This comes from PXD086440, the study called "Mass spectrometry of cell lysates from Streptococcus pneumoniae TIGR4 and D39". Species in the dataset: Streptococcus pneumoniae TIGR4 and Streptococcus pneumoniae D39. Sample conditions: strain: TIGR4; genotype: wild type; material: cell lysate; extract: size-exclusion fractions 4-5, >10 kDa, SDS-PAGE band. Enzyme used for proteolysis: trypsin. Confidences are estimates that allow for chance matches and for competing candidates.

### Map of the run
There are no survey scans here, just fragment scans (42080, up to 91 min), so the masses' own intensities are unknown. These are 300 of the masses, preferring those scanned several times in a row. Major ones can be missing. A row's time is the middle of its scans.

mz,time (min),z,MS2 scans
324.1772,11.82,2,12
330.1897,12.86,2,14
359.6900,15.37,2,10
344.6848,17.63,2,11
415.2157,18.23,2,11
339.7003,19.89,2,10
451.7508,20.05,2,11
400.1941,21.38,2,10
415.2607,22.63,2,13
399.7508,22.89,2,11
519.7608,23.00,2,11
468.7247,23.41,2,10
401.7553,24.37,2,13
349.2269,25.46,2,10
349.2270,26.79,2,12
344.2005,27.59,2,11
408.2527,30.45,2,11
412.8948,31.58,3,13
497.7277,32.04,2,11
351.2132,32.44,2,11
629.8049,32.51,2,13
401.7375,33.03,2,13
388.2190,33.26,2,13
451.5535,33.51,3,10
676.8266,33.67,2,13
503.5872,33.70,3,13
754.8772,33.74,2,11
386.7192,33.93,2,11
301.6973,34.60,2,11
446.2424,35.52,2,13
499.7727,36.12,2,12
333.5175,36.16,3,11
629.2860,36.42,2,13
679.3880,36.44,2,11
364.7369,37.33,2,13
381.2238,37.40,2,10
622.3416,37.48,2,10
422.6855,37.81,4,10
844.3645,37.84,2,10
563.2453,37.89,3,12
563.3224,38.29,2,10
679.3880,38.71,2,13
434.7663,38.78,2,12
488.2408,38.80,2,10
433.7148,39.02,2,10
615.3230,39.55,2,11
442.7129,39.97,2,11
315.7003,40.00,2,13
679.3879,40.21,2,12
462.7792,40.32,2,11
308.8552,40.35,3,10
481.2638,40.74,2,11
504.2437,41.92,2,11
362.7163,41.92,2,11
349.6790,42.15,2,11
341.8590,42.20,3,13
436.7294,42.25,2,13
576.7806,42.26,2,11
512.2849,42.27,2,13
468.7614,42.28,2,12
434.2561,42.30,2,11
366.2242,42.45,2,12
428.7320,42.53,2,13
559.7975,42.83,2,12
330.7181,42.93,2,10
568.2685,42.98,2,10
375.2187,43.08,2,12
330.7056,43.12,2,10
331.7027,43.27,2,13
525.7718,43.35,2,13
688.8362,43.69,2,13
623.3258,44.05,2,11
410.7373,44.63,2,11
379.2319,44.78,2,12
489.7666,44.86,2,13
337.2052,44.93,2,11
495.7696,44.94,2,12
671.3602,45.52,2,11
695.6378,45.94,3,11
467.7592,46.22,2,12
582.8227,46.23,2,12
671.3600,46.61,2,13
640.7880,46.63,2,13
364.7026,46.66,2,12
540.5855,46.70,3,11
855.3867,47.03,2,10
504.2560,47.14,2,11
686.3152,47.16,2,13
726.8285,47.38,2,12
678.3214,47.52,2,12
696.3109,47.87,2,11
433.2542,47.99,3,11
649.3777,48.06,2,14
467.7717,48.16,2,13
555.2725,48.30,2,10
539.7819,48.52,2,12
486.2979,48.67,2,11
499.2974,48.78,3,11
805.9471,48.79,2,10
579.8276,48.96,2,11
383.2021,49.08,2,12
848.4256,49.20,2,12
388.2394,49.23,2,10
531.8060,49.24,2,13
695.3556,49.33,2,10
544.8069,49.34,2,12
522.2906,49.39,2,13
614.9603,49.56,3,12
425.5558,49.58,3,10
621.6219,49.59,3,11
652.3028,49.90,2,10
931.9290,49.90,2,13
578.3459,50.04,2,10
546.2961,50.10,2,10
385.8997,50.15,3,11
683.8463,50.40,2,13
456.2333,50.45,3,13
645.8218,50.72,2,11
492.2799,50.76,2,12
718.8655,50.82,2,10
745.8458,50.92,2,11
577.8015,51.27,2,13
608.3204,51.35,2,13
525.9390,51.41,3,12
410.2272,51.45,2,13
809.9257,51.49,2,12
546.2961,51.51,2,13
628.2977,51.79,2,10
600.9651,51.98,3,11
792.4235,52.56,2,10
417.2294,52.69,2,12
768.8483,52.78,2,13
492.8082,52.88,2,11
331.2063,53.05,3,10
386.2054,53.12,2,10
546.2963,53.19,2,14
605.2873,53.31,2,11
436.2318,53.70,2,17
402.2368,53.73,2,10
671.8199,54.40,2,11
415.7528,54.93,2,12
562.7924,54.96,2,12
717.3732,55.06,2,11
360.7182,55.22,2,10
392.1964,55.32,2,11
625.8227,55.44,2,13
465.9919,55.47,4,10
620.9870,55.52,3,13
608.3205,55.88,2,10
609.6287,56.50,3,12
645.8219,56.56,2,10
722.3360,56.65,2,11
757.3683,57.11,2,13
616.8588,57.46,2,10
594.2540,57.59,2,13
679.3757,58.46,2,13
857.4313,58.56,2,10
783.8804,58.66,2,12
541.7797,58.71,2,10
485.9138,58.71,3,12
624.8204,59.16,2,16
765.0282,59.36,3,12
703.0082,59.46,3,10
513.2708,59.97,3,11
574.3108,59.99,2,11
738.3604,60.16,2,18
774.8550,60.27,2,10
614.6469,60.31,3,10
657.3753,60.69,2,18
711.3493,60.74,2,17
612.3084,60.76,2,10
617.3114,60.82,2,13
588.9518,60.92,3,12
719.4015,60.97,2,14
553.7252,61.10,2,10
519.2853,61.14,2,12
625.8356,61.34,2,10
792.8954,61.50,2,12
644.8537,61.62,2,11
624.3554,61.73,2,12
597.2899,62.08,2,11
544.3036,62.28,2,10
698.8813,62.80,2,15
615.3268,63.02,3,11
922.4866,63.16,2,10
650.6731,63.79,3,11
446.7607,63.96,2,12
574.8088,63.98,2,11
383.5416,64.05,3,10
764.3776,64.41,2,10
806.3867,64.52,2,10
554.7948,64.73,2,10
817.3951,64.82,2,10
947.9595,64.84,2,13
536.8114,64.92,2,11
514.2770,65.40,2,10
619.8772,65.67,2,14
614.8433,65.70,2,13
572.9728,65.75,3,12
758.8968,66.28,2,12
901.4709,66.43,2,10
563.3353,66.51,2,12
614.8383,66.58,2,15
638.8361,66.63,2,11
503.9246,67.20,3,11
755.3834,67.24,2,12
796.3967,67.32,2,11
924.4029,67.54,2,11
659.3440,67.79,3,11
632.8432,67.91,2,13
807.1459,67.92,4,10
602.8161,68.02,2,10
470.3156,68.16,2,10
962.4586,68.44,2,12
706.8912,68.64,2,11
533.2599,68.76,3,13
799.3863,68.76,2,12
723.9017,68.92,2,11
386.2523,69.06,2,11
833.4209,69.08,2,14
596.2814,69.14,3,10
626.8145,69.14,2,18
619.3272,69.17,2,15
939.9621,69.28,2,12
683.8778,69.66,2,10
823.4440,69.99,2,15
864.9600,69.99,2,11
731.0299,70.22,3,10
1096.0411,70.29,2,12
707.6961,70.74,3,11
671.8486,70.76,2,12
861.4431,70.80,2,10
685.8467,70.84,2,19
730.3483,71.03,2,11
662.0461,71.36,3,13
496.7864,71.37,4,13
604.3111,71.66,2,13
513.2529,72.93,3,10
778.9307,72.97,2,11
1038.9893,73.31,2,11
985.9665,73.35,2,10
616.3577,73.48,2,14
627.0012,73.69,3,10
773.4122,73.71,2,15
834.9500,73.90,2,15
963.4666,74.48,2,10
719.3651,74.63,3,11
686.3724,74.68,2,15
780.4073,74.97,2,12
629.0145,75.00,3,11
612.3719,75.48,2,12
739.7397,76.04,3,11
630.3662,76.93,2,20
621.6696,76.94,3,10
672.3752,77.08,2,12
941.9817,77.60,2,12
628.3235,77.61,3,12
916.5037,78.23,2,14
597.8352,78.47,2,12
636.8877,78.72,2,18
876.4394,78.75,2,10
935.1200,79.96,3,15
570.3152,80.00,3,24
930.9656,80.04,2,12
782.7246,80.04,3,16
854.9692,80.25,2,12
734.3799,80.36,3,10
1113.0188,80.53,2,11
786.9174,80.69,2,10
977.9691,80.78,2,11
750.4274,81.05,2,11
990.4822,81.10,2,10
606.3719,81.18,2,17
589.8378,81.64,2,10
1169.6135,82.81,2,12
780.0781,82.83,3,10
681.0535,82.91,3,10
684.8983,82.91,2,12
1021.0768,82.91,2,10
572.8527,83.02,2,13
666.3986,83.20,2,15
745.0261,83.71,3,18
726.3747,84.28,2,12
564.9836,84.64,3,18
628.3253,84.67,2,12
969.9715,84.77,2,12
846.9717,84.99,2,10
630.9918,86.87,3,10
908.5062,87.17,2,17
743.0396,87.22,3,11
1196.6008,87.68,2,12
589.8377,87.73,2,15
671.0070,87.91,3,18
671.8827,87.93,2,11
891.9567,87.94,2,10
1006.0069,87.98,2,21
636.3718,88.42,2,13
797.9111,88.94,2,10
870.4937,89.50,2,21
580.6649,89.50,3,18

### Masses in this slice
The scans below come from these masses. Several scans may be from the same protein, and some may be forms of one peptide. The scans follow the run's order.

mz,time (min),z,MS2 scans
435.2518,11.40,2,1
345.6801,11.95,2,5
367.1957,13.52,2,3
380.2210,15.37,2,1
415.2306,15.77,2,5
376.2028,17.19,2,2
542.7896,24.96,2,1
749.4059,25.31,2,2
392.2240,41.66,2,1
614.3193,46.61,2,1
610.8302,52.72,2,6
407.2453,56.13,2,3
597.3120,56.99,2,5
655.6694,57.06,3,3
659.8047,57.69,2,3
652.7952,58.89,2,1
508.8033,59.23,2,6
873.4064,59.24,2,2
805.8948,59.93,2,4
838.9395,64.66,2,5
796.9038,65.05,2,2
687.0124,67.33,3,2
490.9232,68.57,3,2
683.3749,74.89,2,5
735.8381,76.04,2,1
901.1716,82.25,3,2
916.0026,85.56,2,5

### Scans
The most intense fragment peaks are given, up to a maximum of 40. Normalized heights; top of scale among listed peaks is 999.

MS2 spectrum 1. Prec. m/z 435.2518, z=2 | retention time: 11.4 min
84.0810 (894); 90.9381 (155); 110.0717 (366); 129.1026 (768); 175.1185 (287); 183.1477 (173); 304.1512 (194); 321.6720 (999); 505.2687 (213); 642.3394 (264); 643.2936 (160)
Best match: KVHQTTR
Conf.: 99%
Source protein: Penicillin-binding protein 2x (pbpX, P14677)
Fragment assignments: imm K-NH3 84.0810, imm H 110.0717, y1 175.1185, y5++ 321.6720, y4 505.2687, y5 642.3394

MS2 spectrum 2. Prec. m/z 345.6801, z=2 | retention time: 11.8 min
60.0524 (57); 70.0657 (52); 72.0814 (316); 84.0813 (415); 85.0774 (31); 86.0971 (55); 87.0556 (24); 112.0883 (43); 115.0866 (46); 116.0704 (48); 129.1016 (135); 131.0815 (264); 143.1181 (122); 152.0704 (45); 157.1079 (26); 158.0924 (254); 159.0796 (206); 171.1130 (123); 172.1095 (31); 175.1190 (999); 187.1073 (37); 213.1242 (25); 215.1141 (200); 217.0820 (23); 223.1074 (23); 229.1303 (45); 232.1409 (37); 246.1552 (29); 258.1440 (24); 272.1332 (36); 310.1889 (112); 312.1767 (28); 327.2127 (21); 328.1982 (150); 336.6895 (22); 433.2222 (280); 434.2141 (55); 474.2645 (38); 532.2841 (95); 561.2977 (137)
Best match: none found

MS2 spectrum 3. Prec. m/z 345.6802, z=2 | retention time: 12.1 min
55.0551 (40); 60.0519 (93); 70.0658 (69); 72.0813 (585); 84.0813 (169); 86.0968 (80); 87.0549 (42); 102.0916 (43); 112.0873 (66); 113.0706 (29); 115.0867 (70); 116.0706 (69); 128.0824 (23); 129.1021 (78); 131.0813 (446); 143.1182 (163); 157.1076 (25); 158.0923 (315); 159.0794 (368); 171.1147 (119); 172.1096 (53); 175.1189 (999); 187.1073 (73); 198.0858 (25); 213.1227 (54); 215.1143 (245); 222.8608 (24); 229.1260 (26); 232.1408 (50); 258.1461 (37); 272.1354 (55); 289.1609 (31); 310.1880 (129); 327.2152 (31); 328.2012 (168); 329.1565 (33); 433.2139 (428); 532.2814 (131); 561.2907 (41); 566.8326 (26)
Best match: SAVSGGGR
Conf.: 65%
Also possible: another sequence or form, 35%
Source protein: Large ribosomal subunit protein uL4 (rplD, Q04MN5), if the peptide is right
Fragment assignments: imm V 72.0813, imm R-NH3 112.0873, a2 131.0813, internal-AV-CO 143.1182, y1-H2O 157.1076, y1-NH3 158.0923, b2 159.0794, internal-AV 171.1147, y1 175.1189, internal-VS 187.1073, y2-NH3 215.1143, y2 232.1408, b3 258.1461, y3-NH3 272.1354, y3 289.1609, y4-NH3 329.1565, y5 433.2139, y6 532.2814

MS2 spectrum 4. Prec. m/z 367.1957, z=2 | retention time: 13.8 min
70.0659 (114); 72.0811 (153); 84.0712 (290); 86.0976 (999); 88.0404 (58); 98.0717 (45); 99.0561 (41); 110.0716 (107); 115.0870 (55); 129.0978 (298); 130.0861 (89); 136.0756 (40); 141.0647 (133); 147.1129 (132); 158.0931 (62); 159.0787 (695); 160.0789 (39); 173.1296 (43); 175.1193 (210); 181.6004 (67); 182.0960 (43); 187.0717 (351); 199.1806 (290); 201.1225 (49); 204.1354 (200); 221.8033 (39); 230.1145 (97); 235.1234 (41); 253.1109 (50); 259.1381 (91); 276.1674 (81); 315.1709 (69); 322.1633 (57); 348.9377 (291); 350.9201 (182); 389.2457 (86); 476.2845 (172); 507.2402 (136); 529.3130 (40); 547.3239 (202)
Best match: DAASLTR
Conf.: 95%
Source protein: Penicillin-binding protein 2x (pbpX, P14677)
Fragment assignments: imm L/I 86.0976, a1 88.0404, y1-NH3 158.0931, a2 159.0787, internal-SL-CO 173.1296, y1 175.1193, b2 187.0717, internal-SL 201.1225, a3 230.1145, y2-NH3 259.1381, y2 276.1674, y4 476.2845, y5-H2O 529.3130, y5 547.3239

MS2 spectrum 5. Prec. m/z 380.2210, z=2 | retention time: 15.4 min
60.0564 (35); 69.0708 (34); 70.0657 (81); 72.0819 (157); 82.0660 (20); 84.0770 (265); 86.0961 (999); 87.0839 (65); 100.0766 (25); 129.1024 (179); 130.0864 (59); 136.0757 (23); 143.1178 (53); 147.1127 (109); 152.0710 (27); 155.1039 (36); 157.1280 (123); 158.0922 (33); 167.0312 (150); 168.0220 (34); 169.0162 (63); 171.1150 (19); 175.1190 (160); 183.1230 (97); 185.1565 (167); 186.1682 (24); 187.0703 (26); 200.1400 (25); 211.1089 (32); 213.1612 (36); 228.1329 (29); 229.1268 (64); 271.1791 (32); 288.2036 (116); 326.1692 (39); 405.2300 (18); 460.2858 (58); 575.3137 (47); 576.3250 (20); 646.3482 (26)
Best match: IADATIR
Conf.: 70%
Also possible: LADATIR, 30%
The I/L forms fit the peaks equally well.
Source protein: Penicillin-binding protein 2x (pbpX, P14677)
Fragment assignments (first sequence): imm L/I 86.0961, y1-NH3 158.0922, y1 175.1190, internal-AD 187.0703, y2-NH3 271.1791, y2 288.2036, y4 460.2858, y5 575.3137, y6 646.3482

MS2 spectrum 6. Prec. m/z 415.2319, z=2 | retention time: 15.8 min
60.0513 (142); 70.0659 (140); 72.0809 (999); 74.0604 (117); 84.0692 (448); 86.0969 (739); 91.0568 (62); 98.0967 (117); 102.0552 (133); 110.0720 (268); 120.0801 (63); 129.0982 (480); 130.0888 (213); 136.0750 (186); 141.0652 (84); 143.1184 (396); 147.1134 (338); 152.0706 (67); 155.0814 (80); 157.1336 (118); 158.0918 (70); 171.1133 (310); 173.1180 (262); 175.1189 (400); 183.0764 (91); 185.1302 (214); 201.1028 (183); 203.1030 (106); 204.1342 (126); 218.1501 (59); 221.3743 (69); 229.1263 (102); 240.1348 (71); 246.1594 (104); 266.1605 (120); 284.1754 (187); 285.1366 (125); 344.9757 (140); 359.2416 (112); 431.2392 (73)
Best match: VAEVFHK
Conf.: 35%
Also possible: another sequence or form, 65%
Source protein: Penicillin-binding protein 2x (pbpX, P14677), if the peptide is right
Fragment assignments: imm V 72.0809, imm E 102.0552, imm H 110.0720, imm F 120.0801, y1-NH3 130.0888, a2 143.1184, y1 147.1134, b2 171.1133, y2-H2O 266.1605, y2 284.1754, y3 431.2392

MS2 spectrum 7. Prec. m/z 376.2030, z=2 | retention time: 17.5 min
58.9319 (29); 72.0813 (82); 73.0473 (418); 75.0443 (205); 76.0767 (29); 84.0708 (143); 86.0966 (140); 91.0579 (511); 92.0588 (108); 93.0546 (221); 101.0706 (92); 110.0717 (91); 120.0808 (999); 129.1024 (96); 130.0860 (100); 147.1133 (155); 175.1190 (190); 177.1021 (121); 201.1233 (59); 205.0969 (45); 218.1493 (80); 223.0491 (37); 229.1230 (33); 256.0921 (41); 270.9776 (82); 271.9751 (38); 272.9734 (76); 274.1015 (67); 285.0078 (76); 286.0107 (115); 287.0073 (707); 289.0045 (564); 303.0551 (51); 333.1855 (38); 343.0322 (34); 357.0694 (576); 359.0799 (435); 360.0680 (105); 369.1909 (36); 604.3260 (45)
Best match: FGTDLAK
Conf.: 90%
Source protein: Penicillin-binding protein 2x (pbpX, P14677)
Fragment assignments: imm L/I 86.0966, imm F 120.0808, y1-H2O 129.1024, y1-NH3 130.0860, y1 147.1133, a2 177.1021, y2-NH3 201.1233, b2 205.0969, y2 218.1493, internal-GTD-H2O 256.0921, internal-GTD 274.1015, y6 604.3260

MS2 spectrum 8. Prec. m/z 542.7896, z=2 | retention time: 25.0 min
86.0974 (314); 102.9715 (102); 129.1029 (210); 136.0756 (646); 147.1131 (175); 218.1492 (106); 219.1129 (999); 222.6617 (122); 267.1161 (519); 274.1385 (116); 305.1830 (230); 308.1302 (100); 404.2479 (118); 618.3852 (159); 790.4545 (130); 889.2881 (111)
Best match: YMTATLVSAK
Conf.: 99%
Source protein: Penicillin-binding protein 2x (pbpX, P14677)
Fragment assignments: imm L/I 86.0974, y1-H2O 129.1029, imm Y 136.0756, y1 147.1131, y2 218.1492, a2 267.1161, internal-TAT 274.1385, y3 305.1830, y4 404.2479, y6 618.3852, y8 790.4545

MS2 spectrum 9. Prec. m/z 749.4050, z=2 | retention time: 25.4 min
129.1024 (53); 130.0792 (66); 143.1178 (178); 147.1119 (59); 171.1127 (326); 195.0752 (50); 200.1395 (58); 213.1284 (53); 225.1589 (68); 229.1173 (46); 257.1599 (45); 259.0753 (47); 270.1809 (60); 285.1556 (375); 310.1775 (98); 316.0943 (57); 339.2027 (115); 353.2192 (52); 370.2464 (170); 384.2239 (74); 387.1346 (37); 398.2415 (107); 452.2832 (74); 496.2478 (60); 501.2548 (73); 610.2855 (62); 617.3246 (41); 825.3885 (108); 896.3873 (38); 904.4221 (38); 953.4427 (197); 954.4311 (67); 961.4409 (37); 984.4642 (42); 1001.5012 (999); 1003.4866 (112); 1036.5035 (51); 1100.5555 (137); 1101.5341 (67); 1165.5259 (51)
Best match: LGNIVPGTEQVSQR
Conf.: 90%
Source protein: Penicillin-binding protein 2x (pbpX, P14677)
Fragment assignments: a2 143.1178, b2 171.1127, a3 257.1599, b3 285.1556, a4 370.2464, internal-GNIV 384.2239, b4 398.2415, y9++ 501.2548, y9-NH3 984.4642, y9 1001.5012

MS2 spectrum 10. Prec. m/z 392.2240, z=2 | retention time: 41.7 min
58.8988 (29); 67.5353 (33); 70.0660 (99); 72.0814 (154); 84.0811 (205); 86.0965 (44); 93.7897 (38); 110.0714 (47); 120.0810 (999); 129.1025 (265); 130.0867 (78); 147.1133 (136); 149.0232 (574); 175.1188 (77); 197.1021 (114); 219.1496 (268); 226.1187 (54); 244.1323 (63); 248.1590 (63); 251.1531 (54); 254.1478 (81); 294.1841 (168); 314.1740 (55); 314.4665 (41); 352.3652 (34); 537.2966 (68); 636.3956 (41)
Best match: not identified

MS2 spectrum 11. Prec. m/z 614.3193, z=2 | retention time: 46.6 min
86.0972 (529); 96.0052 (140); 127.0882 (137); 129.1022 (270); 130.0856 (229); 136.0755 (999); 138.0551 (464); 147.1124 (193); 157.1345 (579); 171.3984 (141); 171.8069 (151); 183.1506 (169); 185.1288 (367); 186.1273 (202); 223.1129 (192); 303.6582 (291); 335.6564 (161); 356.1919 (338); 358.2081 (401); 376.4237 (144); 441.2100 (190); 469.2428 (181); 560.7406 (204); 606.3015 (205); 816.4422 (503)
Best match: unidentified

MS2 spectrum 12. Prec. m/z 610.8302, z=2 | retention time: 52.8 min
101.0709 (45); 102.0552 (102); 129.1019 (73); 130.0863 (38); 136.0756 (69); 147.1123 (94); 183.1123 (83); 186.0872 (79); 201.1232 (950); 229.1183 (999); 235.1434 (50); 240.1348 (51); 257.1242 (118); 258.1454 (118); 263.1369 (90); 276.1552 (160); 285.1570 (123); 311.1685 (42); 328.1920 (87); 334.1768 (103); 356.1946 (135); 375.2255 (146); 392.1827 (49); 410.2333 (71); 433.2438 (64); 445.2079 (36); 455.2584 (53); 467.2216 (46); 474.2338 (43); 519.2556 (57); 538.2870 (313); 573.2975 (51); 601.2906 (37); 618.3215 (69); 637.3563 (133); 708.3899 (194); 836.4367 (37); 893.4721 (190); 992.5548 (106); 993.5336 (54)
Best match: VEVGQAVYVEK
Conf.: 99%
Source protein: Large ribosomal subunit protein bL21 (rplU, Q04KI4)
Fragment assignments: imm Q 101.0709, imm E 102.0552, y1-H2O 129.1019, y1-NH3 130.0863, imm Y 136.0756, y1 147.1123, internal-GQ 186.0872, a2 201.1232, b2 229.1183, internal-VY-CO 235.1434, internal-GQA 257.1242, y2-H2O 258.1454, internal-VY 263.1369, y2 276.1552, internal-VGQ 285.1570, b3 328.1920, internal-AVY 334.1768, internal-VGQA 356.1946, y3 375.2255, internal-YVE 392.1827, internal-AVYV 433.2438, y4 538.2870, y5 637.3563, y6 708.3899, y7 836.4367, y8 893.4721, y9 992.5548

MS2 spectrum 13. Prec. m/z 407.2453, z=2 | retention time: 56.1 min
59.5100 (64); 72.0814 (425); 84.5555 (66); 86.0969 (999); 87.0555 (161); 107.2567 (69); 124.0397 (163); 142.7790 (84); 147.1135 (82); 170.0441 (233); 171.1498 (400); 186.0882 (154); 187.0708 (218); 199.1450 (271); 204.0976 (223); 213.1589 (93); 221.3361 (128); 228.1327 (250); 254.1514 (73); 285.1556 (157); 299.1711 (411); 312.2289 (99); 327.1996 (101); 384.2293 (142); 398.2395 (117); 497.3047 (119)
Best match: VVINAINA
Conf.: 95%
Source protein: Large ribosomal subunit protein bL21 (rplU, Q04KI4)
Fragment assignments: imm V 72.0814, imm L/I 86.0969, imm N 87.0555, a2 171.1498, y2-H2O 186.0882, y2-NH3 187.0708, b2 199.1450, y2 204.0976, internal-VI 213.1589, internal-IN 228.1327, y3-H2O 299.1711, b3 312.2289, precursor-H2O++ 398.2395, b5 497.3047

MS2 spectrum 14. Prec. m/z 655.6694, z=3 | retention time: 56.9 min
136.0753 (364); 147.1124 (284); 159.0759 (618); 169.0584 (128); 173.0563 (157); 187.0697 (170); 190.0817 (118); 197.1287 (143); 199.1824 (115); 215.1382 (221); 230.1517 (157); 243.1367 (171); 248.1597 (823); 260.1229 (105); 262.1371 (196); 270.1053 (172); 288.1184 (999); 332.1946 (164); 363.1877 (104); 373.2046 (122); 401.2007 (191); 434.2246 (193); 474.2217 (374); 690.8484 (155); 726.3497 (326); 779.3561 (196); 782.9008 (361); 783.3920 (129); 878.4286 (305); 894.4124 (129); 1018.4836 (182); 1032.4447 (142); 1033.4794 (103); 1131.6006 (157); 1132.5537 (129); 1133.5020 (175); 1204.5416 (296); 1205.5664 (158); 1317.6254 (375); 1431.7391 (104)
Best match: TGEILATTQRPTFDADTK
Conf.: 99%
Source protein: Penicillin-binding protein 2x (pbpX, P14677)
Fragment assignments: y1 147.1124, b2 159.0759, internal-GE-H2O 169.0584, internal-GE 187.0697, y2-H2O 230.1517, y2 248.1597, a3 260.1229, b3-H2O 270.1053, b3 288.1184, y3 363.1877, a4 373.2046, b4 401.2007, y4 434.2246, y12++ 690.8484, y13++ 726.3497, y7-H2O 779.3561, y14++ 782.9008, y8 894.4124, y9-NH3 1033.4794

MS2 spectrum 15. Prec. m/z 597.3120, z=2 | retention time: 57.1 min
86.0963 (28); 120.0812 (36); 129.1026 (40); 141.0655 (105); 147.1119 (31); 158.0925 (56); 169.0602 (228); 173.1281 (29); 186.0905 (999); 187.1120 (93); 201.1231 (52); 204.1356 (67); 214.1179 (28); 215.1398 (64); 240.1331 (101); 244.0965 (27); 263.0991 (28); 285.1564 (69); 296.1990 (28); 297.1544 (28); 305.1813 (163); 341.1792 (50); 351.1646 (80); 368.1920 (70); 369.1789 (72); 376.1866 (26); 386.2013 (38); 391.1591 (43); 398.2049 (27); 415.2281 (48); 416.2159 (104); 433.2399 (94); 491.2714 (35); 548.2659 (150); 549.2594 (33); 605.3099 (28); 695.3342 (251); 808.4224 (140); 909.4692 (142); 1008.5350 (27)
Best match: ANVTLFDQTGK
Conf.: 99%
Source protein: Large ribosomal subunit protein uL4 (rplD, Q04MN5)
Fragment assignments: imm L/I 86.0963, imm F 120.0812, y1-H2O 129.1026, y1 147.1119, a2 158.0925, b2-NH3 169.0602, internal-VT-CO 173.1281, b2 186.0905, internal-VT 201.1231, y2 204.1356, internal-NV 214.1179, internal-TL 215.1398, b3 285.1564, y3 305.1813, b4-H2O 368.1920, b4-NH3 369.1789, internal-LFD 376.1866, b4 386.2013, internal-FDQ 391.1591, y4-H2O 415.2281, y4-NH3 416.2159, y4 433.2399, y5 548.2659, y6 695.3342, y7 808.4224, y8 909.4692, y9 1008.5350

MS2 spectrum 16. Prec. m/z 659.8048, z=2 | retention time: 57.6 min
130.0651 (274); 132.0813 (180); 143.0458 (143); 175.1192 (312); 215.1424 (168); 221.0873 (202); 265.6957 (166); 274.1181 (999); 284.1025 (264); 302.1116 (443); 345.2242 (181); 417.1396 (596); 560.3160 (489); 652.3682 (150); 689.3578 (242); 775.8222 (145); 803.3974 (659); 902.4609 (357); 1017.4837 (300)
Best match: DWDVNEGLTGGR
Conf.: 99%
Source protein: Penicillin-binding protein 2x (pbpX, P14677)
Fragment assignments: y1 175.1192, a2 274.1181, b2-H2O 284.1025, b2 302.1116, b3 417.1396, y6 560.3160, y7 689.3578, y8 803.3974, y9 902.4609, y10 1017.4837

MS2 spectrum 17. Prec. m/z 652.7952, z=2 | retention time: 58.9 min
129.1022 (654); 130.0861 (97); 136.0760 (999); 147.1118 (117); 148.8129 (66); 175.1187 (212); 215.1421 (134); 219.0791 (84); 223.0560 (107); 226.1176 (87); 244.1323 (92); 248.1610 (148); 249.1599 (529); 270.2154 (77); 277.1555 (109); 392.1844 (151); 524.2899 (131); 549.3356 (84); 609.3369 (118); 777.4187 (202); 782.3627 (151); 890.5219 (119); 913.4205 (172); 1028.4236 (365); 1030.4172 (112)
Best match: YLDMEESYVR
Conf.: 99%
Source protein: Penicillin-binding protein 2x (pbpX, P14677)
Fragment assignments: imm Y 136.0760, y1 175.1187, a2 249.1599, b2 277.1555, b3 392.1844, y4 524.2899, y6 782.3627, y7 913.4205, y8 1028.4236

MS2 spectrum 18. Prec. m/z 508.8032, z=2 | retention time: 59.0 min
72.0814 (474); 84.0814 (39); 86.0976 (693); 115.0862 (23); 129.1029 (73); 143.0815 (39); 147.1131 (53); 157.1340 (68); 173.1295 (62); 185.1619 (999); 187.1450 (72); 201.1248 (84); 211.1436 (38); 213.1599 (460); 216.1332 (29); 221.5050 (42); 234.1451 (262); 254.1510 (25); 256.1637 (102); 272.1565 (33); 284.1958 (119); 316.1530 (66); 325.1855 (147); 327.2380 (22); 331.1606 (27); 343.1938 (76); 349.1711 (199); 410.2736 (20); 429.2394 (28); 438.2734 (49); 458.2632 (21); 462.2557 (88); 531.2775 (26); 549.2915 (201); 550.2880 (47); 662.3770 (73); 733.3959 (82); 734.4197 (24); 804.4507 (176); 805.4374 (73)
Best match: VLAALSIDSK
Conf.: 99%
Source protein: Large ribosomal subunit protein uL4 (rplD, Q04MN5)
Fragment assignments: imm V 72.0814, imm K-NH3 84.0814, imm L/I 86.0976, internal-AA-CO 115.0862, y1-H2O 129.1029, internal-AA 143.0815, y1 147.1131, internal-LS-CO 173.1295, a2 185.1619, internal-LS 201.1248, b2 213.1599, y2-H2O 216.1332, y2 234.1451, internal-LAA 256.1637, b3 284.1958, internal-SID 316.1530, y3-H2O 331.1606, y3 349.1711, y4 462.2557, y5-H2O 531.2775, y5 549.2915, y6 662.3770, y7 733.3959, y8 804.4507

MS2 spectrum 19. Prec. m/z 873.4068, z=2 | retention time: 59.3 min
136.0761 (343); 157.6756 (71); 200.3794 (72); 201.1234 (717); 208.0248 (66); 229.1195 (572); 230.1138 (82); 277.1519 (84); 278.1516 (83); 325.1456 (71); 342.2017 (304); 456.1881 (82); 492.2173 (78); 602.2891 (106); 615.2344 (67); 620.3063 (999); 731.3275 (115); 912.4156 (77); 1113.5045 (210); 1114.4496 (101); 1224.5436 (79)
Best match: DILYQSNYEPGSTMK
Conf.: 90%
Source protein: Penicillin-binding protein 2x (pbpX, P14677)
Fragment assignments: imm Y 136.0761, a2 201.1234, b2 229.1195, y2 278.1516, b3 342.2017, y6-H2O 602.2891, y6 620.3063, y7-H2O 731.3275, y8 912.4156, y10 1113.5045, y11-NH3 1224.5436

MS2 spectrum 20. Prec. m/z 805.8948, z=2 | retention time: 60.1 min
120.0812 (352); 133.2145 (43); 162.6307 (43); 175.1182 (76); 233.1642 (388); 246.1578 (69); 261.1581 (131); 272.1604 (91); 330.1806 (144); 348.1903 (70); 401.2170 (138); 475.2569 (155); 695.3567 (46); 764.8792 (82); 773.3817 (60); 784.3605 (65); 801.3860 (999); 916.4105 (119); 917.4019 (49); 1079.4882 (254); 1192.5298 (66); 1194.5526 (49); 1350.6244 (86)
Best match: FISAIYDPNDQTAR
Conf.: 35%
Also possible: FISALYDPNDQTAR, 30%; FLSAIYDPNDQTAR, 30%
The I/L forms fit the peaks equally well.
Source protein: Penicillin-binding protein 2x (pbpX, P14677)
Fragment assignments (first sequence): imm F 120.0812, y1 175.1182, a2 233.1642, y2 246.1578, b2 261.1581, internal-ISA 272.1604, b3-H2O 330.1806, b3 348.1903, b4-H2O 401.2170, y4 475.2569, y7-NH3 784.3605, y7 801.3860, y8 916.4105, y9 1079.4882, y12 1350.6244

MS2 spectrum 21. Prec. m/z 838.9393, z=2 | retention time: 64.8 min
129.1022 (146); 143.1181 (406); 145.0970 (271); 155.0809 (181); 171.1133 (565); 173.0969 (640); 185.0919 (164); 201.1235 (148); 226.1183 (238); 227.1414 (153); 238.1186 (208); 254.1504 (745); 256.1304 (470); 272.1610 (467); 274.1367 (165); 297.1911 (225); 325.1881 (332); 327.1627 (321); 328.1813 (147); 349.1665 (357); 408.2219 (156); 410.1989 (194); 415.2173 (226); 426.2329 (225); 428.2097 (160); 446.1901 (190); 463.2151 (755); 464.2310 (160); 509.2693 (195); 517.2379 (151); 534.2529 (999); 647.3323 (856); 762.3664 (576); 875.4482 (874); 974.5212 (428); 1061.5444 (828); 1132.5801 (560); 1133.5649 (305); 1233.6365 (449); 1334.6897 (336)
Best match: VATATTASVLDIANSDK
Conf.: 99%
Source protein: Large ribosomal subunit protein uL4 (rplD, Q04MN5)
Fragment assignments: y1-H2O 129.1022, a2 143.1181, b2 171.1133, b3-H2O 254.1504, b3 272.1610, b4-H2O 325.1881, y3 349.1665, internal-SVLD 415.2173, b5-H2O 426.2329, y4-NH3 446.1901, y4 463.2151, y5 534.2529, y6 647.3323, y7 762.3664, y8 875.4482, y9 974.5212, y10 1061.5444, y11 1132.5801, y12 1233.6365, y13 1334.6897

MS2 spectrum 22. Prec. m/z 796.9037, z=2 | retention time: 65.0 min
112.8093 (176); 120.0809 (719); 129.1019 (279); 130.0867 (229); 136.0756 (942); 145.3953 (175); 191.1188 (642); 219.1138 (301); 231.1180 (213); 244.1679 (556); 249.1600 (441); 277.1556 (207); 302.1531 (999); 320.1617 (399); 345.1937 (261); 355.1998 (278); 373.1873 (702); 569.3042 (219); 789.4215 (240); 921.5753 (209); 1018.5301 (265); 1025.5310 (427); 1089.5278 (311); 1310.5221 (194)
Best match: AFTAIANDGVM[+15.9949]LEPK
Conf.: 90%
Source protein: Penicillin-binding protein 2x (pbpX, P14677)
Fragment assignments: imm F 120.0809, y1-H2O 129.1019, y1-NH3 130.0867, a2 191.1188, b2 219.1138, y2 244.1679, b3-H2O 302.1531, b3 320.1617, y3-H2O 355.1998, b4-H2O 373.1873, y7 789.4215, y10-CH4SO 1025.5310, y10 1089.5278

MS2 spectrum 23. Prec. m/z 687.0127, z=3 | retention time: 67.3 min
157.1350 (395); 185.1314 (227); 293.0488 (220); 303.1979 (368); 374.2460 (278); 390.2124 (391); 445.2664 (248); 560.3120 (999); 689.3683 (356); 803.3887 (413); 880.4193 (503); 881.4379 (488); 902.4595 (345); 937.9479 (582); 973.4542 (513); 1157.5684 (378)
Against scan 16, the neutral mass is about 740.42 Da heavier. The peaks in common include scan 16's y6, y7, y8 and y9. Moved by the same mass: that scan's b3 to 1157.5684 (b10 here).
Best match: IADATIRDWDVNEGLTGGR
Conf.: 90%
Source protein: Penicillin-binding protein 2x (pbpX, P14677)
Fragment assignments: a2 157.1350, b2 185.1314, y4 390.2124, y6 560.3120, y7 689.3683, y8 803.3887, y16++ 880.4193, y9 902.4595, y17++ 937.9479, y18++ 973.4542, b10 1157.5684

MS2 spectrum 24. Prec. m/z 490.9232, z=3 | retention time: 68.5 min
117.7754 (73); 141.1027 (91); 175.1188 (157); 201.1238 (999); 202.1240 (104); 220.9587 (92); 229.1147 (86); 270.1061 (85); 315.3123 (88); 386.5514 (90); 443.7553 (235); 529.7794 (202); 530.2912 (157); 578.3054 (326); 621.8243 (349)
Best match: DISPGDLAEELRR
Conf.: 90%
Source protein: Penicillin-binding protein 2x (pbpX, P14677)
Fragment assignments: y1 175.1188, a2 201.1238, b2 229.1147, internal-PGD 270.1061, y7++ 443.7553, y9++ 529.7794, y10++ 578.3054, y11++ 621.8243

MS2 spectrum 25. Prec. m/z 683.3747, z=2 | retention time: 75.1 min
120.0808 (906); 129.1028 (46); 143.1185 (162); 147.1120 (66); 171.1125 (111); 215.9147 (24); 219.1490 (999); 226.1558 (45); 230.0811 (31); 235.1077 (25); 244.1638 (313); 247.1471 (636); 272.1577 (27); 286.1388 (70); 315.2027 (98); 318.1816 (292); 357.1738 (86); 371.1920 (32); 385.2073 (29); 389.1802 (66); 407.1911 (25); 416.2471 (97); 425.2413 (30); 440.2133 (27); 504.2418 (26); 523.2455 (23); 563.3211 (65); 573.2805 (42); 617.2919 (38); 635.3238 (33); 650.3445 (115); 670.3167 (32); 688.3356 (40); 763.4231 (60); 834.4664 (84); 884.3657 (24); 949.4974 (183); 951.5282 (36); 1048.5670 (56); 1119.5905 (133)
Best match: FVAVDALSFTAPK
Conf.: 99%
Source protein: Large ribosomal subunit protein uL4 (rplD, Q04MN5)
Fragment assignments: imm F 120.0808, y1-H2O 129.1028, internal-VA-CO 143.1185, y1 147.1120, internal-VA 171.1125, a2 219.1490, y2-H2O 226.1558, internal-SF 235.1077, y2 244.1638, b2 247.1471, internal-ALS 272.1577, internal-AVD 286.1388, y3 315.2027, b3 318.1816, internal-AVDA 357.1738, internal-VAVD 385.2073, internal-SFTA 407.1911, y4 416.2471, y5 563.3211, y6 650.3445, y7 763.4231, y8 834.4664, y9 949.4974, y10 1048.5670, y11 1119.5905

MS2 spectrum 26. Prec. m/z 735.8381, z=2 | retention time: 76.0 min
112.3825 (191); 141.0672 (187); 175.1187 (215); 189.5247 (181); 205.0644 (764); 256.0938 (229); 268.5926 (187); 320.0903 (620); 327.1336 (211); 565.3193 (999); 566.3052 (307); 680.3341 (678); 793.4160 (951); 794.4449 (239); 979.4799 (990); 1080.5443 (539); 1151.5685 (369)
Best match: M[+15.9949]GDATWLDYLNR
Conf.: 99%
Source protein: Penicillin-binding protein 2x (pbpX, P14677)
Fragment assignments: b2-CH4SO 141.0672, y1 175.1187, b2 205.0644, b3-CH4SO 256.0938, b3 320.0903, y5 680.3341, y6 793.4160, y8 1080.5443, y9 1151.5685

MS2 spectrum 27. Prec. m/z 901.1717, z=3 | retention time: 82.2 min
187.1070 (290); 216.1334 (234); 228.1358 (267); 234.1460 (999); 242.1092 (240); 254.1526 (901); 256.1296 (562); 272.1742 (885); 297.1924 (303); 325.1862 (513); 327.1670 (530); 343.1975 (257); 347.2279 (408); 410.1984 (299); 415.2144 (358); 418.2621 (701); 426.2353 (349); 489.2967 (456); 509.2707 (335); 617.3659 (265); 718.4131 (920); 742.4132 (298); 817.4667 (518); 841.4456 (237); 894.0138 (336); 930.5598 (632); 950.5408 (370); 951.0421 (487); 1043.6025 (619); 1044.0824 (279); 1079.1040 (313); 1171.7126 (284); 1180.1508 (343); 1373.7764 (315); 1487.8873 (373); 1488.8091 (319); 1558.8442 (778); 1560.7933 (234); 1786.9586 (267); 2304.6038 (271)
Best match: VATATTASVLDIANSDKLLVTQAAISK
Conf.: 99%
Source protein: Large ribosomal subunit protein uL4 (rplD, Q04MN5)
Fragment assignments: internal-SV 187.1070, y2-H2O 216.1334, y2 234.1460, b3-H2O 254.1526, b4-H2O 325.1862, b4 343.1975, y3 347.2279, internal-SVLD 415.2144, y4 418.2621, b5-H2O 426.2353, y5 489.2967, y6 617.3659, y7 718.4131, y8 817.4667, y17++ 894.0138, y9 930.5598, y18++ 950.5408, y18++ iso1 951.0421, y20++ 1043.6025, y21++ 1079.1040, y23++ 1180.1508, y13 1373.7764, y17 1786.9586

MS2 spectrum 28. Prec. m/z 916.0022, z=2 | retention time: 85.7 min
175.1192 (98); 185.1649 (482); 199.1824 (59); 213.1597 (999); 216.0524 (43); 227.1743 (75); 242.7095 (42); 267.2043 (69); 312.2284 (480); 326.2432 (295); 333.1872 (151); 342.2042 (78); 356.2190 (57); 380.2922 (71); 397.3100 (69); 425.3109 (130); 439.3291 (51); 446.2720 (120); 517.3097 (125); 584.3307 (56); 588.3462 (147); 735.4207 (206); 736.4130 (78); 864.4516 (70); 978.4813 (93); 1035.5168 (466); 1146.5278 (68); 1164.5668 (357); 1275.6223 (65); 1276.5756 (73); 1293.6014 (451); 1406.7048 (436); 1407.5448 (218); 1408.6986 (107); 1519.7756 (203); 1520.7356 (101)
Best match: VLVILEEGNEFAALSAR
Conf.: 99%
Source protein: Large ribosomal subunit protein uL4 (rplD, Q04MN5)
Fragment assignments: y1 175.1192, a2 185.1649, internal-IL-CO 199.1824, b2 213.1597, internal-IL 227.1743, b3 312.2284, internal-LVI 326.2432, y3 333.1872, internal-ILE 356.2190, b4 425.3109, internal-LVIL 439.3291, y4 446.2720, y5 517.3097, y6 588.3462, y7 735.4207, y8 864.4516, y10 1035.5168, y11 1164.5668, y12-NH3 1276.5756, y12 1293.6014, y13 1406.7048, y14 1519.7756

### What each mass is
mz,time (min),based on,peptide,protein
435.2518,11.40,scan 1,KVHQTTR,pbpX
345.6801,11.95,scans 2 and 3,SAVSGGGR (uncertain),"rplD, if the peptide is right"
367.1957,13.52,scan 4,DAASLTR,pbpX
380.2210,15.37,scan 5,IADATIR (I or L uncertain),pbpX
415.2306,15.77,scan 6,VAEVFHK (only a guess),"pbpX, if the peptide is right"
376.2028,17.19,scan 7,FGTDLAK,pbpX
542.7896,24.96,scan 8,YMTATLVSAK,pbpX
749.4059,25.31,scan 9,LGNIVPGTEQVSQR,pbpX
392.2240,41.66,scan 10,not assigned,-
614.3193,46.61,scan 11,not assigned,-
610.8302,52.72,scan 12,VEVGQAVYVEK,rplU
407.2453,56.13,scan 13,VVINAINA,rplU
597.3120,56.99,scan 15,ANVTLFDQTGK,rplD
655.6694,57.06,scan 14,TGEILATTQRPTFDADTK,pbpX
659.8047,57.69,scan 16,DWDVNEGLTGGR,pbpX
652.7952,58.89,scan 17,YLDMEESYVR,pbpX
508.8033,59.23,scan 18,VLAALSIDSK,rplD
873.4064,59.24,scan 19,DILYQSNYEPGSTMK,pbpX
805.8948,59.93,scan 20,FISAIYDPNDQTAR (I or L uncertain),pbpX
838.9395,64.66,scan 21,VATATTASVLDIANSDK,rplD
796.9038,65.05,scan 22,AFTAIANDGVM[+15.9949]LEPK,pbpX
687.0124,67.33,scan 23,IADATIRDWDVNEGLTGGR,pbpX
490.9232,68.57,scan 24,DISPGDLAEELRR,pbpX
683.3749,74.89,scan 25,FVAVDALSFTAPK,rplD
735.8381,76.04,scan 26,M[+15.9949]GDATWLDYLNR,pbpX
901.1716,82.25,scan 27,VATATTASVLDIANSDKLLVTQAAISK,rplD
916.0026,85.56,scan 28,VLVILEEGNEFAALSAR,rplD

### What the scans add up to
- Scans 1, 4, 5, 7, 8, 9, 14, 16, 17, 19, 20, 22, 23, 24 and 26: 15 peptides of Penicillin-binding protein 2x (pbpX, P14677). These scans cover residues 54-60, 64-70, 129-138, 241-254, 288-315, 326-340, 366-384, 407-418, 464-492, 506-512 and 643-655 of its 750 residues. Scan 6 may belong here too.
- Scans 12 and 13: 2 peptides of Large ribosomal subunit protein bL21 (rplU, Q04KI4). These scans cover residues 16-26 and 97-104 of its 104 residues.
- Scans 15, 18, 21, 25, 27 and 28: 6 peptides of Large ribosomal subunit protein uL4 (rplD, Q04MN5). These scans cover residues 2-12, 123-135, 142-168 and 175-201 of its 207 residues. Scan 3 may belong here too.